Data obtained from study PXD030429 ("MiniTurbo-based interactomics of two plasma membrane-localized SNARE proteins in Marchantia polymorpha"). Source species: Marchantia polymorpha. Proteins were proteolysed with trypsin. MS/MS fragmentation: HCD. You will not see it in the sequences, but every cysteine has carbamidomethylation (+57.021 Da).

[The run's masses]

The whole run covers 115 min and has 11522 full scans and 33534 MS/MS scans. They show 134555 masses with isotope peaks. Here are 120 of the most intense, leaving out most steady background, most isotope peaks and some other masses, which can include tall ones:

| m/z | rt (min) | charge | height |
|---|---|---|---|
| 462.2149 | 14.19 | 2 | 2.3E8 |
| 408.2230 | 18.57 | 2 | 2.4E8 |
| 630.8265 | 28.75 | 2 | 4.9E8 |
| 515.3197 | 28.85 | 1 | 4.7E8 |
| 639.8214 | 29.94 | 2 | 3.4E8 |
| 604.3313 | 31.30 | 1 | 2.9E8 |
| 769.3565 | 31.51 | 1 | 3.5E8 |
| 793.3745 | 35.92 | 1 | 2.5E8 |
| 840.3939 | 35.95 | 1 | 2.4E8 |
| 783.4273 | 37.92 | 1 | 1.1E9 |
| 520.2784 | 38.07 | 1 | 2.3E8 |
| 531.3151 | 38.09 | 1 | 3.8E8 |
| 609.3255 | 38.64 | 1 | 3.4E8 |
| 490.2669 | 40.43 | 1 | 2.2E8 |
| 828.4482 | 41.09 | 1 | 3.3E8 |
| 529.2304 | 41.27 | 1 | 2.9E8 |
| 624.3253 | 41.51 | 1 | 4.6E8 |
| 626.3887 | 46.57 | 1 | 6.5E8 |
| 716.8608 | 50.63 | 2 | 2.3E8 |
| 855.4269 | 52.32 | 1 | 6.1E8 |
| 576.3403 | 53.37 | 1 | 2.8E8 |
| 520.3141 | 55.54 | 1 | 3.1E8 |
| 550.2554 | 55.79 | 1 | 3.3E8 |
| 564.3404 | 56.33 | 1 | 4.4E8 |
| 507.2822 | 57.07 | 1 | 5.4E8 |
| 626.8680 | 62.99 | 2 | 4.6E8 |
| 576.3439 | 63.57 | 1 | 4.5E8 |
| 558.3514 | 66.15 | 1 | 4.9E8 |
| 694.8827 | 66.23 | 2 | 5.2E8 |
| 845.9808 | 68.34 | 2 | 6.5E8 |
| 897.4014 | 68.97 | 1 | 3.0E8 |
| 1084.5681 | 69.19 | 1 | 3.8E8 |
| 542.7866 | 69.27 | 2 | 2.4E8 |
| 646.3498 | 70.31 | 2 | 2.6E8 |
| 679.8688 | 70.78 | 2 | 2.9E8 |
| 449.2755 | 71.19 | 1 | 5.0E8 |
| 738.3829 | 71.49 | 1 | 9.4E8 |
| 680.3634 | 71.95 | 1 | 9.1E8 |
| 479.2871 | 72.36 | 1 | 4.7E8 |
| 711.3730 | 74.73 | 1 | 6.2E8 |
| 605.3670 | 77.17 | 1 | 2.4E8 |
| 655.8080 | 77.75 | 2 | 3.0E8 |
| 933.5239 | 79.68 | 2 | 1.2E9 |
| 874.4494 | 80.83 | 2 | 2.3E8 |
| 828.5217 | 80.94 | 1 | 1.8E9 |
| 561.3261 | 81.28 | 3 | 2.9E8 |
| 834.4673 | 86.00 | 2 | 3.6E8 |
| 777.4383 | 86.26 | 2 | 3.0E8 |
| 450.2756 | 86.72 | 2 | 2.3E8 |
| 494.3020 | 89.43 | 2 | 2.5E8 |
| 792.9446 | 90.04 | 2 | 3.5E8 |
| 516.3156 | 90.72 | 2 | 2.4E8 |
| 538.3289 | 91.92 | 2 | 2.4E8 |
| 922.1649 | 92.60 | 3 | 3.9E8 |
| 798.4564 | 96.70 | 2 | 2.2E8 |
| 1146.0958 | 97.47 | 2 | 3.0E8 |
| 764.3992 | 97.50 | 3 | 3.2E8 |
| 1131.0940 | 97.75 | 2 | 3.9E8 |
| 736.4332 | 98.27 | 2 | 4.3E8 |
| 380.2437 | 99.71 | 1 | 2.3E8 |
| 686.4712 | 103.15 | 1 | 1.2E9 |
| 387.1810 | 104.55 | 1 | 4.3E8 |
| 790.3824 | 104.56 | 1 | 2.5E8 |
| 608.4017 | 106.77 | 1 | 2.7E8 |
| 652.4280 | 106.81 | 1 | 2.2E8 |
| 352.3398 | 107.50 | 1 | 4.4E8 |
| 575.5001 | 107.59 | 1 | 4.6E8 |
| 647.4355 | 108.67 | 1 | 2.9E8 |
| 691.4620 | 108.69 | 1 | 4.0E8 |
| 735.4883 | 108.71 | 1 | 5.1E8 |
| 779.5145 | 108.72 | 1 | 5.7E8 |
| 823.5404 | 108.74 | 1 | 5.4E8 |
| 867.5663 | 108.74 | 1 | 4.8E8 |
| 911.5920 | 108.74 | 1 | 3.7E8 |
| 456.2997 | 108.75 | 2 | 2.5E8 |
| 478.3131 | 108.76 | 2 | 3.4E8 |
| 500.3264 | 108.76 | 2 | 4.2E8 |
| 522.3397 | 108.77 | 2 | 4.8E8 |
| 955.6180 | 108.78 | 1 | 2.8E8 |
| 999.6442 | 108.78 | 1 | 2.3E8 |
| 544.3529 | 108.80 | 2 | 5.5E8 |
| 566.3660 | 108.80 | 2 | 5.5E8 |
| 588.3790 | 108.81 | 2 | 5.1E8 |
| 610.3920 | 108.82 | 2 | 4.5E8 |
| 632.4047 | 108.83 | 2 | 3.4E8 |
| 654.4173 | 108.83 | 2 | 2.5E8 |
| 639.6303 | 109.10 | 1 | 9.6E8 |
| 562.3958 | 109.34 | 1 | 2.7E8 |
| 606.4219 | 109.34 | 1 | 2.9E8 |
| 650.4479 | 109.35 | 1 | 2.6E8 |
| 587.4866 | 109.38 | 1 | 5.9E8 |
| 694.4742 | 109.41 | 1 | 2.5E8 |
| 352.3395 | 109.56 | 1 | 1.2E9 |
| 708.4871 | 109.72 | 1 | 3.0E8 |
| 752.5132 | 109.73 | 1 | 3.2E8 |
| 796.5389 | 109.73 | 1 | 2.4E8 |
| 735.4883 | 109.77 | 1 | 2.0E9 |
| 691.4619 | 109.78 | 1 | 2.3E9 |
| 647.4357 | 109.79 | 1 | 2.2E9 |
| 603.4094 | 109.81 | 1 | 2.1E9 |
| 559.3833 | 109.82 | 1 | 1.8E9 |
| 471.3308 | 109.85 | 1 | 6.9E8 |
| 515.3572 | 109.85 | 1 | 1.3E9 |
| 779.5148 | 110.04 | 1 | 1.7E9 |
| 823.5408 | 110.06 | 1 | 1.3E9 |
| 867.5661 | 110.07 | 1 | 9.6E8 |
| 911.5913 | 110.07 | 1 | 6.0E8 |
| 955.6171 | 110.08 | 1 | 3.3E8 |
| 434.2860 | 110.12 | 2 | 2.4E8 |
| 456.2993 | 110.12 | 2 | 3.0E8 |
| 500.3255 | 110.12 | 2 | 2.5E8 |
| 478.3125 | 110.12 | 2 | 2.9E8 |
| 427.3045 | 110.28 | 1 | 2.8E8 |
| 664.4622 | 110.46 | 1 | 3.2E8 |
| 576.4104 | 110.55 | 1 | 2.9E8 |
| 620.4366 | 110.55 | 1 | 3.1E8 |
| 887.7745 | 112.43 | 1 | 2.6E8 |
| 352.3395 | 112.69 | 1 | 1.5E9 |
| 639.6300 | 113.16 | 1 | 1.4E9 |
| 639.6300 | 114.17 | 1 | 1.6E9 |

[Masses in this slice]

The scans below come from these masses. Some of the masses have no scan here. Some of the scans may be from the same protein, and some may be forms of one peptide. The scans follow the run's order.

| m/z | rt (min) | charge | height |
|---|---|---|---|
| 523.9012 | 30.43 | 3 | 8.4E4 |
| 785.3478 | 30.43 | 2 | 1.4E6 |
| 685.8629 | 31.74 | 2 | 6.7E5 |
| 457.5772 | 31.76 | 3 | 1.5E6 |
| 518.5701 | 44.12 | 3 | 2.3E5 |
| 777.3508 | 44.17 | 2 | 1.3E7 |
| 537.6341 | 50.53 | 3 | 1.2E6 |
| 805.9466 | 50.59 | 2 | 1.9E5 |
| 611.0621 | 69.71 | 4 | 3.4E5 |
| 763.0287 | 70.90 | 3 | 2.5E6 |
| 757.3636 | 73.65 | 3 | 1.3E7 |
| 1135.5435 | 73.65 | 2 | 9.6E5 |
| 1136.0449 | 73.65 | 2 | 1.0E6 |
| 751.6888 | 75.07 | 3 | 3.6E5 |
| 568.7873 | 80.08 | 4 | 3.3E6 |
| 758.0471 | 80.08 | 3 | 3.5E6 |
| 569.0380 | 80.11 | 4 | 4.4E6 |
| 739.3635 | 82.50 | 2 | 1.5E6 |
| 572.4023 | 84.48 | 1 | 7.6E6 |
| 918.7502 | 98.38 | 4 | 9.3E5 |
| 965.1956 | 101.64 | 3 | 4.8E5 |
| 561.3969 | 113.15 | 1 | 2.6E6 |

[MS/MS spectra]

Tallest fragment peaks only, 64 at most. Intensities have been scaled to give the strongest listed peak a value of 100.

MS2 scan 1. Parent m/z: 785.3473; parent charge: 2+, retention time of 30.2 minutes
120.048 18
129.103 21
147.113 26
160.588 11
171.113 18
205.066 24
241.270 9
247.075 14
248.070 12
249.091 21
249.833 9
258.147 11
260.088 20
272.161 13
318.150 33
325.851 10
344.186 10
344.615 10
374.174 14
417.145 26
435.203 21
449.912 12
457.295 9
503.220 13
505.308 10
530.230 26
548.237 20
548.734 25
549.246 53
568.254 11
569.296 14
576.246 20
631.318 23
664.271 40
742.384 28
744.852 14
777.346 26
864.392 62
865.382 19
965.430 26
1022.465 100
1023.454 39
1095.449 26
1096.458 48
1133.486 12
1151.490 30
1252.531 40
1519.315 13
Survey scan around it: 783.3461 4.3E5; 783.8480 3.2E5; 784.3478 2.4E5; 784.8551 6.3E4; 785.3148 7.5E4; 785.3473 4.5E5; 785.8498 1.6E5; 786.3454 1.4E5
Fragment ions: y1 +K (147.113), y3 +CQ (435.203), y4 +N (549.246), y5 +D (664.271), y6 +L (777.346), y7 +S (864.392), y8 +T (965.430), y9 +G (1022.465), y10 +E (1151.490), y10^2 (576.246), y11 +T (1252.531), b2 +LG (171.113), b3 +M(ox) (318.150), b5 +TE (548.237), y1-H2O (129.103), y2-NH3 (258.147), y9-NH3^2 (503.220), y10-H2O (1133.486), b5-H2O (530.230), GM(ox) internal (205.066), M(ox)T internal (249.091)
Sequence: LGM(ox)TEGTSLDNCQK (99%)
Source protein: EF-hand domain-containing protein (AXG93_436s1440, A0A176VCR4)

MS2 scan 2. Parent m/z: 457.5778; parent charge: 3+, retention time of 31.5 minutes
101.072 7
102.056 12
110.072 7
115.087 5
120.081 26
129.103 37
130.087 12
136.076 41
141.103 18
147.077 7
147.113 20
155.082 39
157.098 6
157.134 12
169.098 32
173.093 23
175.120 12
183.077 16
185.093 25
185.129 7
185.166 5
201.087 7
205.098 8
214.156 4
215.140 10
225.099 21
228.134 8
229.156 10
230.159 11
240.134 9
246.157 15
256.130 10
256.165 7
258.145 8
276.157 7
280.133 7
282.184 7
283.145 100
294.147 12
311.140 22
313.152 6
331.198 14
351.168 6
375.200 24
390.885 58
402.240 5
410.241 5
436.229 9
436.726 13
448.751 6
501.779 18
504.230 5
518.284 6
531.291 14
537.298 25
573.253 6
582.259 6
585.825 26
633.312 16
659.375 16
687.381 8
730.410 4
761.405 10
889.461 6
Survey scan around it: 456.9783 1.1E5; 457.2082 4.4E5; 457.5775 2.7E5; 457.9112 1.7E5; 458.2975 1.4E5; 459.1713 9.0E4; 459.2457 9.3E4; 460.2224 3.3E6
Fragment ions: y1 +K (147.113), y2 +E (276.157), y4 +EI (518.284), y5 +D (633.312), y6 +K (761.405), y7 +Q (889.461), y8^2 +I (501.779), y9^2 +A (537.298), y10^2 +P (585.825), y10^3 (390.885), b2 +EA (201.087), y1-H2O (129.103), y1-NH3 (130.087), y2-H2O (258.145), y7-H2O^2 (436.229), y7-NH3^2 (436.726), b2-H2O (183.077), b3-H2O (280.133), b4-H2O (351.168), a1 (102.056), a2 (173.093), APA internal (240.134), PAI internal (282.184), PAIQ internal (410.241), Q immonium (101.072)
Sequence: EAPAIQKDEIEK (99%)
Source protein: EF-hand domain-containing protein (AXG93_436s1440, A0A176VCR4)

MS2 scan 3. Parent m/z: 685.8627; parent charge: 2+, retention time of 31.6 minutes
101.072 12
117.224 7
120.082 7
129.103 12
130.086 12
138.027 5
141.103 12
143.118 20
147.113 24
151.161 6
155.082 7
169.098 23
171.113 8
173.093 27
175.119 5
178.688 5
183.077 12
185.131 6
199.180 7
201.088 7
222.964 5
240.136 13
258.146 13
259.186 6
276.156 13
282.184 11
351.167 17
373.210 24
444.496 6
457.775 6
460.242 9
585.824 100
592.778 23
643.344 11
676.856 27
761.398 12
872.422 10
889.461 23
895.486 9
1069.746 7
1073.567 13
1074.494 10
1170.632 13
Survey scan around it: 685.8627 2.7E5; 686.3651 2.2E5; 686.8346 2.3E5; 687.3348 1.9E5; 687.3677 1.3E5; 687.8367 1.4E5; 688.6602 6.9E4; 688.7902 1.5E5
Same neutral mass as scan 2, in a different charge state and at about the same time. Shared peaks include scan 2's b2, y1, y2, y6, y7 and y10^2.
Fragment ions: y1 +K (147.113), y2 +E (276.156), y6 (761.398), y7 +Q (889.461), y9 +AI (1073.567), y10 +P (1170.632), y10^2 (585.824), b2 +EA (201.088), y1-H2O (129.103), y1-NH3 (130.086), y2-H2O (258.146), y7-NH3 (872.422), b2-H2O (183.077), b4-H2O (351.167), a2 (173.093), precursor-H2O^2 (676.856), AP-CO internal (141.103), AP internal (169.098), APA internal (240.136), PAI internal (282.184), Q immonium (101.072)
Sequence: EAPAIQKDEIEK (99%)
Source protein: EF-hand domain-containing protein (AXG93_436s1440, A0A176VCR4)

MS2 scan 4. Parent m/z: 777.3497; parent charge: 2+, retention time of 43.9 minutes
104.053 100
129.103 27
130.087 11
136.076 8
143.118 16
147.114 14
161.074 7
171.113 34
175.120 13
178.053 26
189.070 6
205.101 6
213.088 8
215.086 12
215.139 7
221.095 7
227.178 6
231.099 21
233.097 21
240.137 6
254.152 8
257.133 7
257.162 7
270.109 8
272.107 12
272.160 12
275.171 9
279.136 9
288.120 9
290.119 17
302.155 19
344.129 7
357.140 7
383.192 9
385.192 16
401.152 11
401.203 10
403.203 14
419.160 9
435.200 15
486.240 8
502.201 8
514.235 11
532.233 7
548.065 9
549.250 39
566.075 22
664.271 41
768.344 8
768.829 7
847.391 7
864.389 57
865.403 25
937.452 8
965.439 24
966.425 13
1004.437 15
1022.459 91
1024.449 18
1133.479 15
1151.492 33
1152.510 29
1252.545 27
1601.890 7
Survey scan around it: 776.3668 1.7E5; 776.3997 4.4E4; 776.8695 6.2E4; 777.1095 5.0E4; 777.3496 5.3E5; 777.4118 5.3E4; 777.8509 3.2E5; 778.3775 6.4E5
Compared with scan 1, this peptide measures about 16.00 Da lighter. Shared peaks include that scan's y3, y4, y5, y7, y8, y9, y10 and y11. Moved by the same mass: scan 1's b3 to 302.155.
Fragment ions: y1 +K (147.114), y2 +Q (275.171), y3 +C (435.200), y4 +N (549.250), y5 +D (664.271), y7 +SL (864.389), y8 +T (965.439), y9 +G (1022.459), y10 +E (1151.492), y11 +T (1252.545), b2 +LG (171.113), b3 +M (302.155), b4 +T (403.203), y1-H2O (129.103), y1-NH3 (130.087), y2-H2O (257.162), y9-H2O (1004.437), y10-H2O (1133.479), b4-H2O (385.192), b5-H2O (514.235), a2 (143.118), precursor-H2O^2 (768.344), precursor-NH3^2 (768.829), GM-CO internal (161.074), GM internal (189.070), MT-CO internal (205.101), TE-H2O internal (213.088), MT-H2O internal (215.086), TE internal (231.099), MT internal (233.097), TEG-H2O internal (270.109), GMT-H2O internal (272.107), TEG internal (288.120), GMT internal (290.119), GMTE internal (419.160), M immonium (104.053)
Sequence: LGMTEGTSLDNCQK (99%)
Source protein: EF-hand domain-containing protein (AXG93_436s1440, A0A176VCR4)

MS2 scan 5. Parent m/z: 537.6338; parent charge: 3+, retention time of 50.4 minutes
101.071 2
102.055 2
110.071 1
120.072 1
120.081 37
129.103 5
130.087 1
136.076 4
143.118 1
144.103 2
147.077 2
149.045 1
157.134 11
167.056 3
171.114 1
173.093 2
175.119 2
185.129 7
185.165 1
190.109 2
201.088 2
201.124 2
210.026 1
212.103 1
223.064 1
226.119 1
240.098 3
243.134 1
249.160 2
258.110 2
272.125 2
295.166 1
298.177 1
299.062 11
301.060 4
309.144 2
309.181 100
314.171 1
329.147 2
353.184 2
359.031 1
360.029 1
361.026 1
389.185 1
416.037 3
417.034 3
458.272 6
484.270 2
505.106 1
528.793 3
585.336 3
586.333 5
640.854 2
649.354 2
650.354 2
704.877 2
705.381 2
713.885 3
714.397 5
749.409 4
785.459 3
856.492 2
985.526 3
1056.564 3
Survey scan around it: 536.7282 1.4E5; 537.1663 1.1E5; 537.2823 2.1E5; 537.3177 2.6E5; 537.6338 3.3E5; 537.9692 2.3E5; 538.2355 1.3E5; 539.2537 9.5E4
Fragment ions: y1 +R (175.119), y4 +PSV (458.272), y5 +Q (586.333), y7 +AK (785.459), y8 +A (856.492), y9 +E (985.526), y10 +A (1056.564), y10^2 (528.793), y11^2 +L (585.336), y12^2 +Q (649.354), y13^2 +E (713.885), y14^2 +A (749.409), b2 +LA (185.129), b3 +E (314.171), y9-H2O^2 (484.270), y12-NH3^2 (640.854), y13-H2O^2 (704.877), y13-NH3^2 (705.381), a2 (157.134), AEA internal (272.125), AEQ internal (329.147), Q immonium (101.071), E immonium (102.055)
Sequence: LAEQLAEAAKQPSVR (99%)
Source protein: Exocyst component Exo84 C-terminal domain-containing protein (AXG93_2997s1250, A0A176VRM7)

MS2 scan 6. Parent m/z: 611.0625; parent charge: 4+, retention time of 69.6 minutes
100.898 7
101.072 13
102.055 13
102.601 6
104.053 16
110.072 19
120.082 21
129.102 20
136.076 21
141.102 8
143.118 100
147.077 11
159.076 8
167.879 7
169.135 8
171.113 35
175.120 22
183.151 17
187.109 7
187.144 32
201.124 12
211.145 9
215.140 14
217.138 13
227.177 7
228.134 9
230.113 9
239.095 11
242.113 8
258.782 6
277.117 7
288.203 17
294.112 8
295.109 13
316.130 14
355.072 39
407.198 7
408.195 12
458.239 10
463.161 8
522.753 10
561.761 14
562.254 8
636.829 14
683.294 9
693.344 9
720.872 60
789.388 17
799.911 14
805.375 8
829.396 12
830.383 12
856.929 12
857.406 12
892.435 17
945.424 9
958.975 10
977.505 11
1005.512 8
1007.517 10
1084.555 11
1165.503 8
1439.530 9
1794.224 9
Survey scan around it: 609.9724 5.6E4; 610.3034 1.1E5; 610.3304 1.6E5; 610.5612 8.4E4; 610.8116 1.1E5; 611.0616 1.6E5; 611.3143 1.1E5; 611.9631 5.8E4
Fragment ions: y1 +R (175.120), y2 +L (288.203), y10^2 (636.829), y12^2 +PA (720.872), y14^2 +GT (799.911), y15^2 +N (856.929), b2 +GI (171.113), y18-H2O^2 (1005.512), a2 (143.118), SGP internal (242.113), E immonium (102.055), M immonium (104.053), H immonium (110.072), Y immonium (136.076)
Sequence: GISGPIMANGTPAYNGHLRDELR picked at isotope +2 (90%)
Source protein: Exocyst component Exo84 C-terminal domain-containing protein (AXG93_2997s1250, A0A176VRM7)

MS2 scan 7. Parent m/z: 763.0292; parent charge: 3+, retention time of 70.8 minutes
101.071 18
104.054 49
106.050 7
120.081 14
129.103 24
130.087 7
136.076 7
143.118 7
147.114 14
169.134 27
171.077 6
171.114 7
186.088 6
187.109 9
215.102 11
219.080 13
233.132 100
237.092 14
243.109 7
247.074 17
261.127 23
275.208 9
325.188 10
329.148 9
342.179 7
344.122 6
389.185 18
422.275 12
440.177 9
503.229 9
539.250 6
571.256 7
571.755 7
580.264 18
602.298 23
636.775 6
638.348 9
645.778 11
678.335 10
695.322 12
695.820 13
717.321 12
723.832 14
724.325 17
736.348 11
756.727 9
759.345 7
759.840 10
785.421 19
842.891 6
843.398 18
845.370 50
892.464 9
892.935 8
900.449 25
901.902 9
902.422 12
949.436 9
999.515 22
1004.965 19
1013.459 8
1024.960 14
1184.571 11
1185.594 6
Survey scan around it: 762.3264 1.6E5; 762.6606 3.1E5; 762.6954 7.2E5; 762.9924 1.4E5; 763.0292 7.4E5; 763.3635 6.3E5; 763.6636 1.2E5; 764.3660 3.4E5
Fragment ions: y1 +K (147.114), y2 +K (275.208), y3 +F (422.275), y5 +SE (638.348), y6 +F (785.421), y7 +D (900.449), y8 +V (999.515), y12^2 (678.335), y15^2 +DVD (842.891), y17^2 +NV (949.436), b2 +M(ox)I (261.127), b3 +Q (389.185), b4 +N (503.229), b5 +V (602.298), b6 +D (717.321), y1-H2O (129.103), y1-NH3 (130.087), y18-NH3^2 (1004.965), b3-CH4SO (325.188), a2 (233.132), GQ internal (186.088), VD-CO internal (187.109), VD internal (215.102), QN internal (243.109), NVD internal (329.148), QNV internal (342.179), DGNG internal (344.122), Q immonium (101.071), M immonium (104.054), F immonium (120.081), y15^2 iso1 (843.398)
Sequence: M(ox)IQNVDVDGNGQVDFSEFKK picked at isotope +1 (98%)
Source protein: EF-hand domain-containing protein (AXG93_436s1440, A0A176VCR4)

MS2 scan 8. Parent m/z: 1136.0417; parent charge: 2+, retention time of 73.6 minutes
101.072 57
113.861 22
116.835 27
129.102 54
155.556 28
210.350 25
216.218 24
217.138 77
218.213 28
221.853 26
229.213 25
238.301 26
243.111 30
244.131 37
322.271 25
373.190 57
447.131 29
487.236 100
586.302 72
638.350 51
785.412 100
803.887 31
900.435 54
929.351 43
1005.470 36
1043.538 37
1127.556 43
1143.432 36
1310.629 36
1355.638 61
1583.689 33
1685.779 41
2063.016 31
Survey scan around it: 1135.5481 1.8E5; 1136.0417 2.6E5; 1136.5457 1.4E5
Fragment ions: y5 (638.350), y6 +F (785.412), y7 +D (900.435), y9 +QV (1127.556), y12 +GNG (1355.638), b3 +MIQ (373.190), b4 +N (487.236), b5 +V (586.302), y1-H2O (129.102), a2 (217.138), Q immonium (101.072)
Sequence: MIQNVDVDGNGQVDFSEFKK picked at isotope +1 (90%)
Source protein: EF-hand domain-containing protein (AXG93_436s1440, A0A176VCR4)

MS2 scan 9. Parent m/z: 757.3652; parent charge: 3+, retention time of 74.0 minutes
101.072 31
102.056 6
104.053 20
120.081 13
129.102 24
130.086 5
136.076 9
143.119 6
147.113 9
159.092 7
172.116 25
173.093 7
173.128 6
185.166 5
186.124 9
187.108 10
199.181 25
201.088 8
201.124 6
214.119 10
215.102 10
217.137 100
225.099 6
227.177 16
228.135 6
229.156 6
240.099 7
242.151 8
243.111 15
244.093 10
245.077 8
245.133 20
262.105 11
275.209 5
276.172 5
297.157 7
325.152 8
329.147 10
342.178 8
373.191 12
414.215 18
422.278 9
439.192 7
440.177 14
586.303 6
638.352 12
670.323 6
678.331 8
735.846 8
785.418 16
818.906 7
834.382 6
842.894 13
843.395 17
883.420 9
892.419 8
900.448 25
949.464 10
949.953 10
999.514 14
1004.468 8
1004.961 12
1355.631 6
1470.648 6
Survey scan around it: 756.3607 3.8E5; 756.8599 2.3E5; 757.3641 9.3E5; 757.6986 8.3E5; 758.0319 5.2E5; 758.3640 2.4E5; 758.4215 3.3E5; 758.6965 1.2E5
Fragment ions: y1 +K (147.113), y2 +K (275.209), y3 +F (422.278), y5 +SE (638.352), y6 +F (785.418), y7 +D (900.448), y8 +V (999.514), y12^2 (678.331), y13^2 +D (735.846), y15^2 +DV (842.894), y16^2 +V (892.419), y17^2 +N (949.464), b2 +MI (245.133), b3 +Q (373.191), b5 +NV (586.303), y1-H2O (129.102), y1-NH3 (130.086), y7-NH3 (883.420), y15-NH3^2 (834.382), y18-H2O^2 (1004.468), y18-NH3^2 (1004.961), a2 (217.137), NV-CO internal (186.124), VD-CO internal (187.108), NV internal (214.119), VD internal (215.102), QV internal (228.135), IQ internal (242.151), QN internal (243.111), FK internal (276.172), NVD internal (329.147), QNV internal (342.178), Q immonium (101.072), E immonium (102.056), M immonium (104.053), F immonium (120.081), y15^2 iso1 (843.395)
Sequence: MIQNVDVDGNGQVDFSEFKK (99%)
Source protein: EF-hand domain-containing protein (AXG93_436s1440, A0A176VCR4)

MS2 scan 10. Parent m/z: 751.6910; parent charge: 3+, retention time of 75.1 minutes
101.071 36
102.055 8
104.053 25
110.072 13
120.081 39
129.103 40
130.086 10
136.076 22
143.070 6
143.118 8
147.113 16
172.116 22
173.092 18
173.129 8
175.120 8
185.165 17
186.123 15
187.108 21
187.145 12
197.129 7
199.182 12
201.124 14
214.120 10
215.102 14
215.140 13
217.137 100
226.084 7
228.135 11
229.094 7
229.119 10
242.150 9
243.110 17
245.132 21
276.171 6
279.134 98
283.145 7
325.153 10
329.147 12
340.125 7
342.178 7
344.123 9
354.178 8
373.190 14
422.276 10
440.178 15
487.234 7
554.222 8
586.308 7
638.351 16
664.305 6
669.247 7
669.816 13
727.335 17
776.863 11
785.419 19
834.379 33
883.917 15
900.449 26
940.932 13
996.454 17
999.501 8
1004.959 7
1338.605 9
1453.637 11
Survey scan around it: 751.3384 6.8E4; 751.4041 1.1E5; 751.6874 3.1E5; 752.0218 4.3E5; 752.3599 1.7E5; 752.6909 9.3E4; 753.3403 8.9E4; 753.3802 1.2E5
Against scan 9, the neutral mass is about 17.02 Da lighter. Recurring here: that scan's b3, b5, y1, y3, y5, y6, y7 and y8. Shifted by that mass, divided by the ion's charge: that scan's y12^2 to 669.816, y13^2 to 727.335, y15^2 to 834.379, y16^2 to 883.917, y17^2 to 940.932.
Fragment ions: y1 +K (147.113), y3 +FK (422.276), y5 +SE (638.351), y6 +F (785.419), y7 +D (900.449), y8 +V (999.501), y12^2 (669.816), y13 +D (1453.637), y13^2 (727.335), y14^2 +V (776.863), y15^2 +D (834.379), y16^2 +V (883.917), y17^2 +N (940.932), y18^2 +Q (1004.959), b2 +MI (245.132), b3 +Q (373.190), b4 +N (487.234), b5 +V (586.308), y1-H2O (129.103), y1-NH3 (130.086), y18-NH3^2 (996.454), a2 (217.137), NV-CO internal (186.123), VD-CO internal (187.108), NV internal (214.120), VD internal (215.102), QV internal (228.135), IQ internal (242.150), QN internal (243.110), FK internal (276.171), NVD internal (329.147), GN(-nh3)GQ internal (340.125), QNV internal (342.178), Q immonium (101.071), E immonium (102.055), M immonium (104.053), F immonium (120.081)
Sequence: MIQNVDVDGN(-nh3)GQVDFSEFKK (65%) / MIQNVDVDGNGQ(-nh3)VDFSEFKK (5%) / another sequence or form (30%)
Source protein: EF-hand domain-containing protein (AXG93_436s1440, A0A176VCR4), if the peptide is right

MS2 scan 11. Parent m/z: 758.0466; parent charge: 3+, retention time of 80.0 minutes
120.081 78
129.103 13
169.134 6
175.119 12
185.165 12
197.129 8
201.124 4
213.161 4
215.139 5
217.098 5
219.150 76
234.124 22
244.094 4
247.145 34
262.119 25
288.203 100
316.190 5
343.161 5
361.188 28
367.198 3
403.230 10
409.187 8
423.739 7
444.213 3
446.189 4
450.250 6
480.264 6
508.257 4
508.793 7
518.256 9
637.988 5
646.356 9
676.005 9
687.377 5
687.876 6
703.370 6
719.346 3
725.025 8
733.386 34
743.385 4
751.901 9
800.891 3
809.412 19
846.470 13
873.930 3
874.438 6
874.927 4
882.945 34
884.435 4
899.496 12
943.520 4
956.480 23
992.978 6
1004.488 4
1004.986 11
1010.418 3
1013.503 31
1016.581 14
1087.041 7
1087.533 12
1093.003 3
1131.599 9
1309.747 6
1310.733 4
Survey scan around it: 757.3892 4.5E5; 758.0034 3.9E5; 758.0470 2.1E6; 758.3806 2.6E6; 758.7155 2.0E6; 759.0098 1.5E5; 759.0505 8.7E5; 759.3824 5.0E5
Fragment ions: y1 +R (175.119), y2 +L (288.203), y3 +D (403.230), y4 +D (518.256), y5 +K (646.356), y6 +S (733.386), y6^2 (367.198), y7 +I (846.470), y7^2 (423.739), y9 +GL (1016.581), y9^2 (508.793), y10 +D (1131.599), y12^2 +NK (687.377), y13^2 +E (751.901), y14^2 +D (809.412), y15^2 +F (882.945), y16^2 +F (956.480), y16^3 (637.988), y17^2 +N (1013.503), y17^3 (676.005), y18^2 +F (1087.041), y18^3 (725.025), b2 +VF (247.145), b3 +N (361.188), b4 +F (508.257), b17^2 (992.978), y13-NH3^2 (743.385), y14-NH3^2 (800.891), y15-H2O^2 (873.930), y15-NH3^2 (874.438), y17-H2O^2 (1004.488), y17-NH3^2 (1004.986), a2 (219.150), a4 (480.264), IS internal (201.124), FN-CO internal (234.124), EN internal (244.094), FN internal (262.119), FNF internal (409.187), SKDD internal (446.189), F immonium (120.081), y12^2 iso1 (687.876)
Sequence: VFNFFDENKDGLISKDDLR (99%)
Source protein: EF-hand domain-containing protein (AXG93_436s1440, A0A176VCR4)

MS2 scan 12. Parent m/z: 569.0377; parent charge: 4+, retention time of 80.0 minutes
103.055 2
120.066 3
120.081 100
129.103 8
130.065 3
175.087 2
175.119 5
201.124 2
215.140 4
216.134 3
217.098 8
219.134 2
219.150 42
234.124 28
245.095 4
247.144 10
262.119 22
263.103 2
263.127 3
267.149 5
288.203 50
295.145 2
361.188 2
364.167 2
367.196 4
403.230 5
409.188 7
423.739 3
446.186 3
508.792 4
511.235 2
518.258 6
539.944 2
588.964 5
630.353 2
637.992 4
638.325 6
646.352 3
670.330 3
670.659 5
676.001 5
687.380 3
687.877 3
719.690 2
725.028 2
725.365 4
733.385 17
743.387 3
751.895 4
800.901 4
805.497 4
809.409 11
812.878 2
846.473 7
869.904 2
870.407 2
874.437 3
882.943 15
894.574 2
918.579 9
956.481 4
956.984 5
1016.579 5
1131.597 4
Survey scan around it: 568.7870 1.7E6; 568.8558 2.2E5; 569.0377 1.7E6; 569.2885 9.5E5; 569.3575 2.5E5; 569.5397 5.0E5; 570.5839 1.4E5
Fragment ions: y1 +R (175.119), y2 +L (288.203), y3 +D (403.230), y4 +D (518.258), y5 +K (646.352), y6 +S (733.385), y6^2 (367.196), y7 +I (846.473), y7^2 (423.739), y9 +GL (1016.579), y9^2 (508.792), y10 +D (1131.597), y11^2 +K (630.353), y12^2 +N (687.380), y13^2 +E (751.895), y14^2 +D (809.409), y14^3 (539.944), y15^2 +F (882.943), y15^3 (588.964), y16^2 +F (956.481), y16^3 (637.992), y17^3 +N (676.001), y18^3 +F (725.028), b2 +VF (247.144), b3 +N (361.188), y13-NH3^2 (743.387), y14-NH3^2 (800.901), y15-NH3^2 (874.437), a2 (219.150), IS internal (201.124), SK internal (216.134), FN-CO internal (234.124), FN internal (262.119), FD internal (263.103), FF-CO internal (267.149), FF internal (295.145), FNF internal (409.188), SKDD internal (446.186), F immonium (120.081), y16^3 iso1 (638.325), y12^2 iso1 (687.877), y18^3 iso1 (725.365), y16^2 iso1 (956.984)
Sequence: VFNFFDENKDGLISKDDLR picked at isotope +1 (99%)
Source protein: EF-hand domain-containing protein (AXG93_436s1440, A0A176VCR4)

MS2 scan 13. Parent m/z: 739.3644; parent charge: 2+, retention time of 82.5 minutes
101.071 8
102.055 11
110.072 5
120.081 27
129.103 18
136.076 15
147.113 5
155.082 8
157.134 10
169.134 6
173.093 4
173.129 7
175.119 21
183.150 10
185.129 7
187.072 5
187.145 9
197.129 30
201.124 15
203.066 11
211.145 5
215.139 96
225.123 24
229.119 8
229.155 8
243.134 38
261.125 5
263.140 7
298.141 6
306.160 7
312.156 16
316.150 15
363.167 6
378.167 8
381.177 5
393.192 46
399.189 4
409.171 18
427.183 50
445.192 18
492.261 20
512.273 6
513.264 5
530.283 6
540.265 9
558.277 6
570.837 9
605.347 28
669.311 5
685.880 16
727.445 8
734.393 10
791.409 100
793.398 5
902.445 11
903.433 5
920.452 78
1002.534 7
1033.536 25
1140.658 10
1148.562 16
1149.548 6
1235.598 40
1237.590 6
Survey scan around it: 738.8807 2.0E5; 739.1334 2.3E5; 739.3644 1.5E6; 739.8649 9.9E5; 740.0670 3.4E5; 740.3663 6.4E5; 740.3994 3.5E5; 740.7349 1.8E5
Fragment ions: y1 +R (175.119), y2 +M (306.160), y3 +S (393.192), y4 +V (492.261), y5 +L (605.347), y6 +E (734.393), y7 +G (791.409), y8 +E (920.452), y9 +L (1033.536), y10 +D (1148.562), y11 +S (1235.598), b2 +EL (243.134), b4 +SD (445.192), b5 +L (558.277), y8-H2O (902.445), y8-NH3 (903.433), b2-H2O (225.123), b3-H2O (312.156), b4-H2O (427.183), b5-H2O (540.265), b6-H2O (669.311), a1 (102.055), a2 (215.139), a5 (530.283), LS-CO internal (173.129), EG internal (187.072), LS internal (201.124), SD internal (203.066), DL internal (229.119), LSD-H2O internal (298.141), LSD internal (316.150)
Sequence: ELSDLEGELVSMR (99%)
Source protein: Exocyst component Exo84 C-terminal domain-containing protein (AXG93_2997s1250, A0A176VRM7)

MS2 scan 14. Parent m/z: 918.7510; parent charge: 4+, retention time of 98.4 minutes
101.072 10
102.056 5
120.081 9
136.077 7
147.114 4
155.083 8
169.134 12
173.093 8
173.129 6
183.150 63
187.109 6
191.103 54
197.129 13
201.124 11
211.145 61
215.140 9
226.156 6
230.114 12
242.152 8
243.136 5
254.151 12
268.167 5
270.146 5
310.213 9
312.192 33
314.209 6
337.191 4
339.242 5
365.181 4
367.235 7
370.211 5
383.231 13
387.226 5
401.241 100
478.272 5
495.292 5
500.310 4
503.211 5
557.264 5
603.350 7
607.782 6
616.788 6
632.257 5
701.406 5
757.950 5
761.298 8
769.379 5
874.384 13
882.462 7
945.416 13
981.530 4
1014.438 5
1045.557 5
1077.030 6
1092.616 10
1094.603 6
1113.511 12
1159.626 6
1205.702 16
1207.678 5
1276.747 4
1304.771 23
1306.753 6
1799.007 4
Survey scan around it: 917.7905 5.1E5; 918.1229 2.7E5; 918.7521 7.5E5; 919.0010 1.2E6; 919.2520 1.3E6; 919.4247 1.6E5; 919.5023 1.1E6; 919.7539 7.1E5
Fragment ions: y2 +TA (191.103), y4 +PI (401.241), y5 +V (500.310), b6 (503.211), b7 +E (632.257), b8 +E (761.298), b9 +L (874.384), b10 +A (945.416), y2-H2O (173.093), y4-H2O (383.231), b11-H2O (1014.438), b12-H2O (1113.511), a2 (101.072), GPV internal (254.151), PAV internal (268.167), PVL internal (310.213), PIT internal (312.192), IIS internal (314.209), GPVL internal (367.235), QLQ internal (370.211), E immonium (102.056)
Sequence: AGDSTAEELASVTQLQGPVLPIISERPAVELVPITA (60%) / another sequence or form (40%)
Source protein: 60S ribosomal protein L13 (AXG93_891s1000, A0A176VM06), if the peptide is right

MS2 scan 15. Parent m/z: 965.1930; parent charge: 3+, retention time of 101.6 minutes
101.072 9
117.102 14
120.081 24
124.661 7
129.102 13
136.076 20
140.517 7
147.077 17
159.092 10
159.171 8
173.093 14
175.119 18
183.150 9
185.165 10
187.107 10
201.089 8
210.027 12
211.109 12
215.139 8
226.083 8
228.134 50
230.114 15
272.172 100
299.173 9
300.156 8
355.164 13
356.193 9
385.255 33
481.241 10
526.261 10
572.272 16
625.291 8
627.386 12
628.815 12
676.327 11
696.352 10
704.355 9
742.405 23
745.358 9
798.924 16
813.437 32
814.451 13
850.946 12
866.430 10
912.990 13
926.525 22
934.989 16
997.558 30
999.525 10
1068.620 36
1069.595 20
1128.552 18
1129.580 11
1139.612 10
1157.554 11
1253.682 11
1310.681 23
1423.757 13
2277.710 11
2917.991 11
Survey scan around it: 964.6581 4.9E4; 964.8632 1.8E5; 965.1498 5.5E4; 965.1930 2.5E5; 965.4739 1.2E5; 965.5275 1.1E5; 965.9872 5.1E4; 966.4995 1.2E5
Fragment ions: y1 +R (175.119), y2 +P (272.172), y3 +L (385.255), y5 +EL (627.386), y6 +D (742.405), y7 +A (813.437), y8 +L (926.525), y9 +A (997.558), y10 +A (1068.620), y12 +NA (1253.682), y13 +G (1310.681), b2 +VQ (228.134), b2-NH3 (211.109), AE-CO internal (173.093), AE internal (201.089), LAD internal (300.156), LGNA internal (356.193), Q immonium (101.072), F immonium (120.081)
Sequence: VQPAESFQQQLVILGNAAALADELLPR picked at isotope +2 (90%)
Source protein: Exocyst component Exo84 C-terminal domain-containing protein (AXG93_2997s1250, A0A176VRM7)

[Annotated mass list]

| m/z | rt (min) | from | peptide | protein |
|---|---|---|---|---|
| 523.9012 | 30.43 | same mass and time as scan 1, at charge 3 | LGM(ox)TEGTSLDNCQK | EF-hand domain-containing protein (A0A176VCR4) |
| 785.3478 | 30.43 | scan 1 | LGM(ox)TEGTSLDNCQK | EF-hand domain-containing protein (A0A176VCR4) |
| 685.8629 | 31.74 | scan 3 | EAPAIQKDEIEK | EF-hand domain-containing protein (A0A176VCR4) |
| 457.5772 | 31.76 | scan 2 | EAPAIQKDEIEK | EF-hand domain-containing protein (A0A176VCR4) |
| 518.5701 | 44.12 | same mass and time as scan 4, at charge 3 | LGMTEGTSLDNCQK | EF-hand domain-containing protein (A0A176VCR4) |
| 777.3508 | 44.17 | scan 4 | LGMTEGTSLDNCQK | EF-hand domain-containing protein (A0A176VCR4) |
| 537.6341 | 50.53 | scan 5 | LAEQLAEAAKQPSVR | Exocyst component Exo84 C-terminal domain-containing protein (A0A176VRM7) |
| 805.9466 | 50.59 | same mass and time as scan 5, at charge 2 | LAEQLAEAAKQPSVR | Exocyst component Exo84 C-terminal domain-containing protein (A0A176VRM7) |
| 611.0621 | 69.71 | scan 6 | GISGPIMANGTPAYNGHLRDELR picked at isotope +2 | Exocyst component Exo84 C-terminal domain-containing protein (A0A176VRM7) |
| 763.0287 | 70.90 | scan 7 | M(ox)IQNVDVDGNGQVDFSEFKK picked at isotope +1 | EF-hand domain-containing protein (A0A176VCR4) |
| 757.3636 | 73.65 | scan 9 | MIQNVDVDGNGQVDFSEFKK | EF-hand domain-containing protein (A0A176VCR4) |
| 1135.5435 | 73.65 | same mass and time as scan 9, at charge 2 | MIQNVDVDGNGQVDFSEFKK | EF-hand domain-containing protein (A0A176VCR4) |
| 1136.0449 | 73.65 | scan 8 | MIQNVDVDGNGQVDFSEFKK picked at isotope +1 | EF-hand domain-containing protein (A0A176VCR4) |
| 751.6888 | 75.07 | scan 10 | MIQNVDVDGN(-nh3)GQVDFSEFKK (uncertain) | EF-hand domain-containing protein (A0A176VCR4), if the peptide is right |
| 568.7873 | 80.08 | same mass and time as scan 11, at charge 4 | VFNFFDENKDGLISKDDLR | EF-hand domain-containing protein (A0A176VCR4) |
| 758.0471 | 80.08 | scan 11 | VFNFFDENKDGLISKDDLR | EF-hand domain-containing protein (A0A176VCR4) |
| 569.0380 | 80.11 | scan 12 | VFNFFDENKDGLISKDDLR picked at isotope +1 | EF-hand domain-containing protein (A0A176VCR4) |
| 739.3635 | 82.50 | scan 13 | ELSDLEGELVSMR | Exocyst component Exo84 C-terminal domain-containing protein (A0A176VRM7) |
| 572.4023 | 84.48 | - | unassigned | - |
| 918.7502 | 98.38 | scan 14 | AGDSTAEELASVTQLQGPVLPIISERPAVELVPITA (uncertain) | 60S ribosomal protein L13 (A0A176VM06), if the peptide is right |
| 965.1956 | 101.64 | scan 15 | VQPAESFQQQLVILGNAAALADELLPR picked at isotope +2 | Exocyst component Exo84 C-terminal domain-containing protein (A0A176VRM7) |
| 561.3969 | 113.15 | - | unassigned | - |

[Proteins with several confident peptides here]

- Scans 1, 2, 3, 4, 7, 8, 9, 11 and 12: 4 peptides of EF-hand domain-containing protein (AXG93_436s1440, A0A176VCR4). These scans cover residues 47-77 and 163-196 of its 205 residues. Scan 10 may belong here too.
- Scans 5, 6, 13 and 15: 4 peptides of Exocyst component Exo84 C-terminal domain-containing protein (AXG93_2997s1250, A0A176VRM7). These scans cover residues 12-34, 94-106, 213-227 and 496-522 of its 784 residues.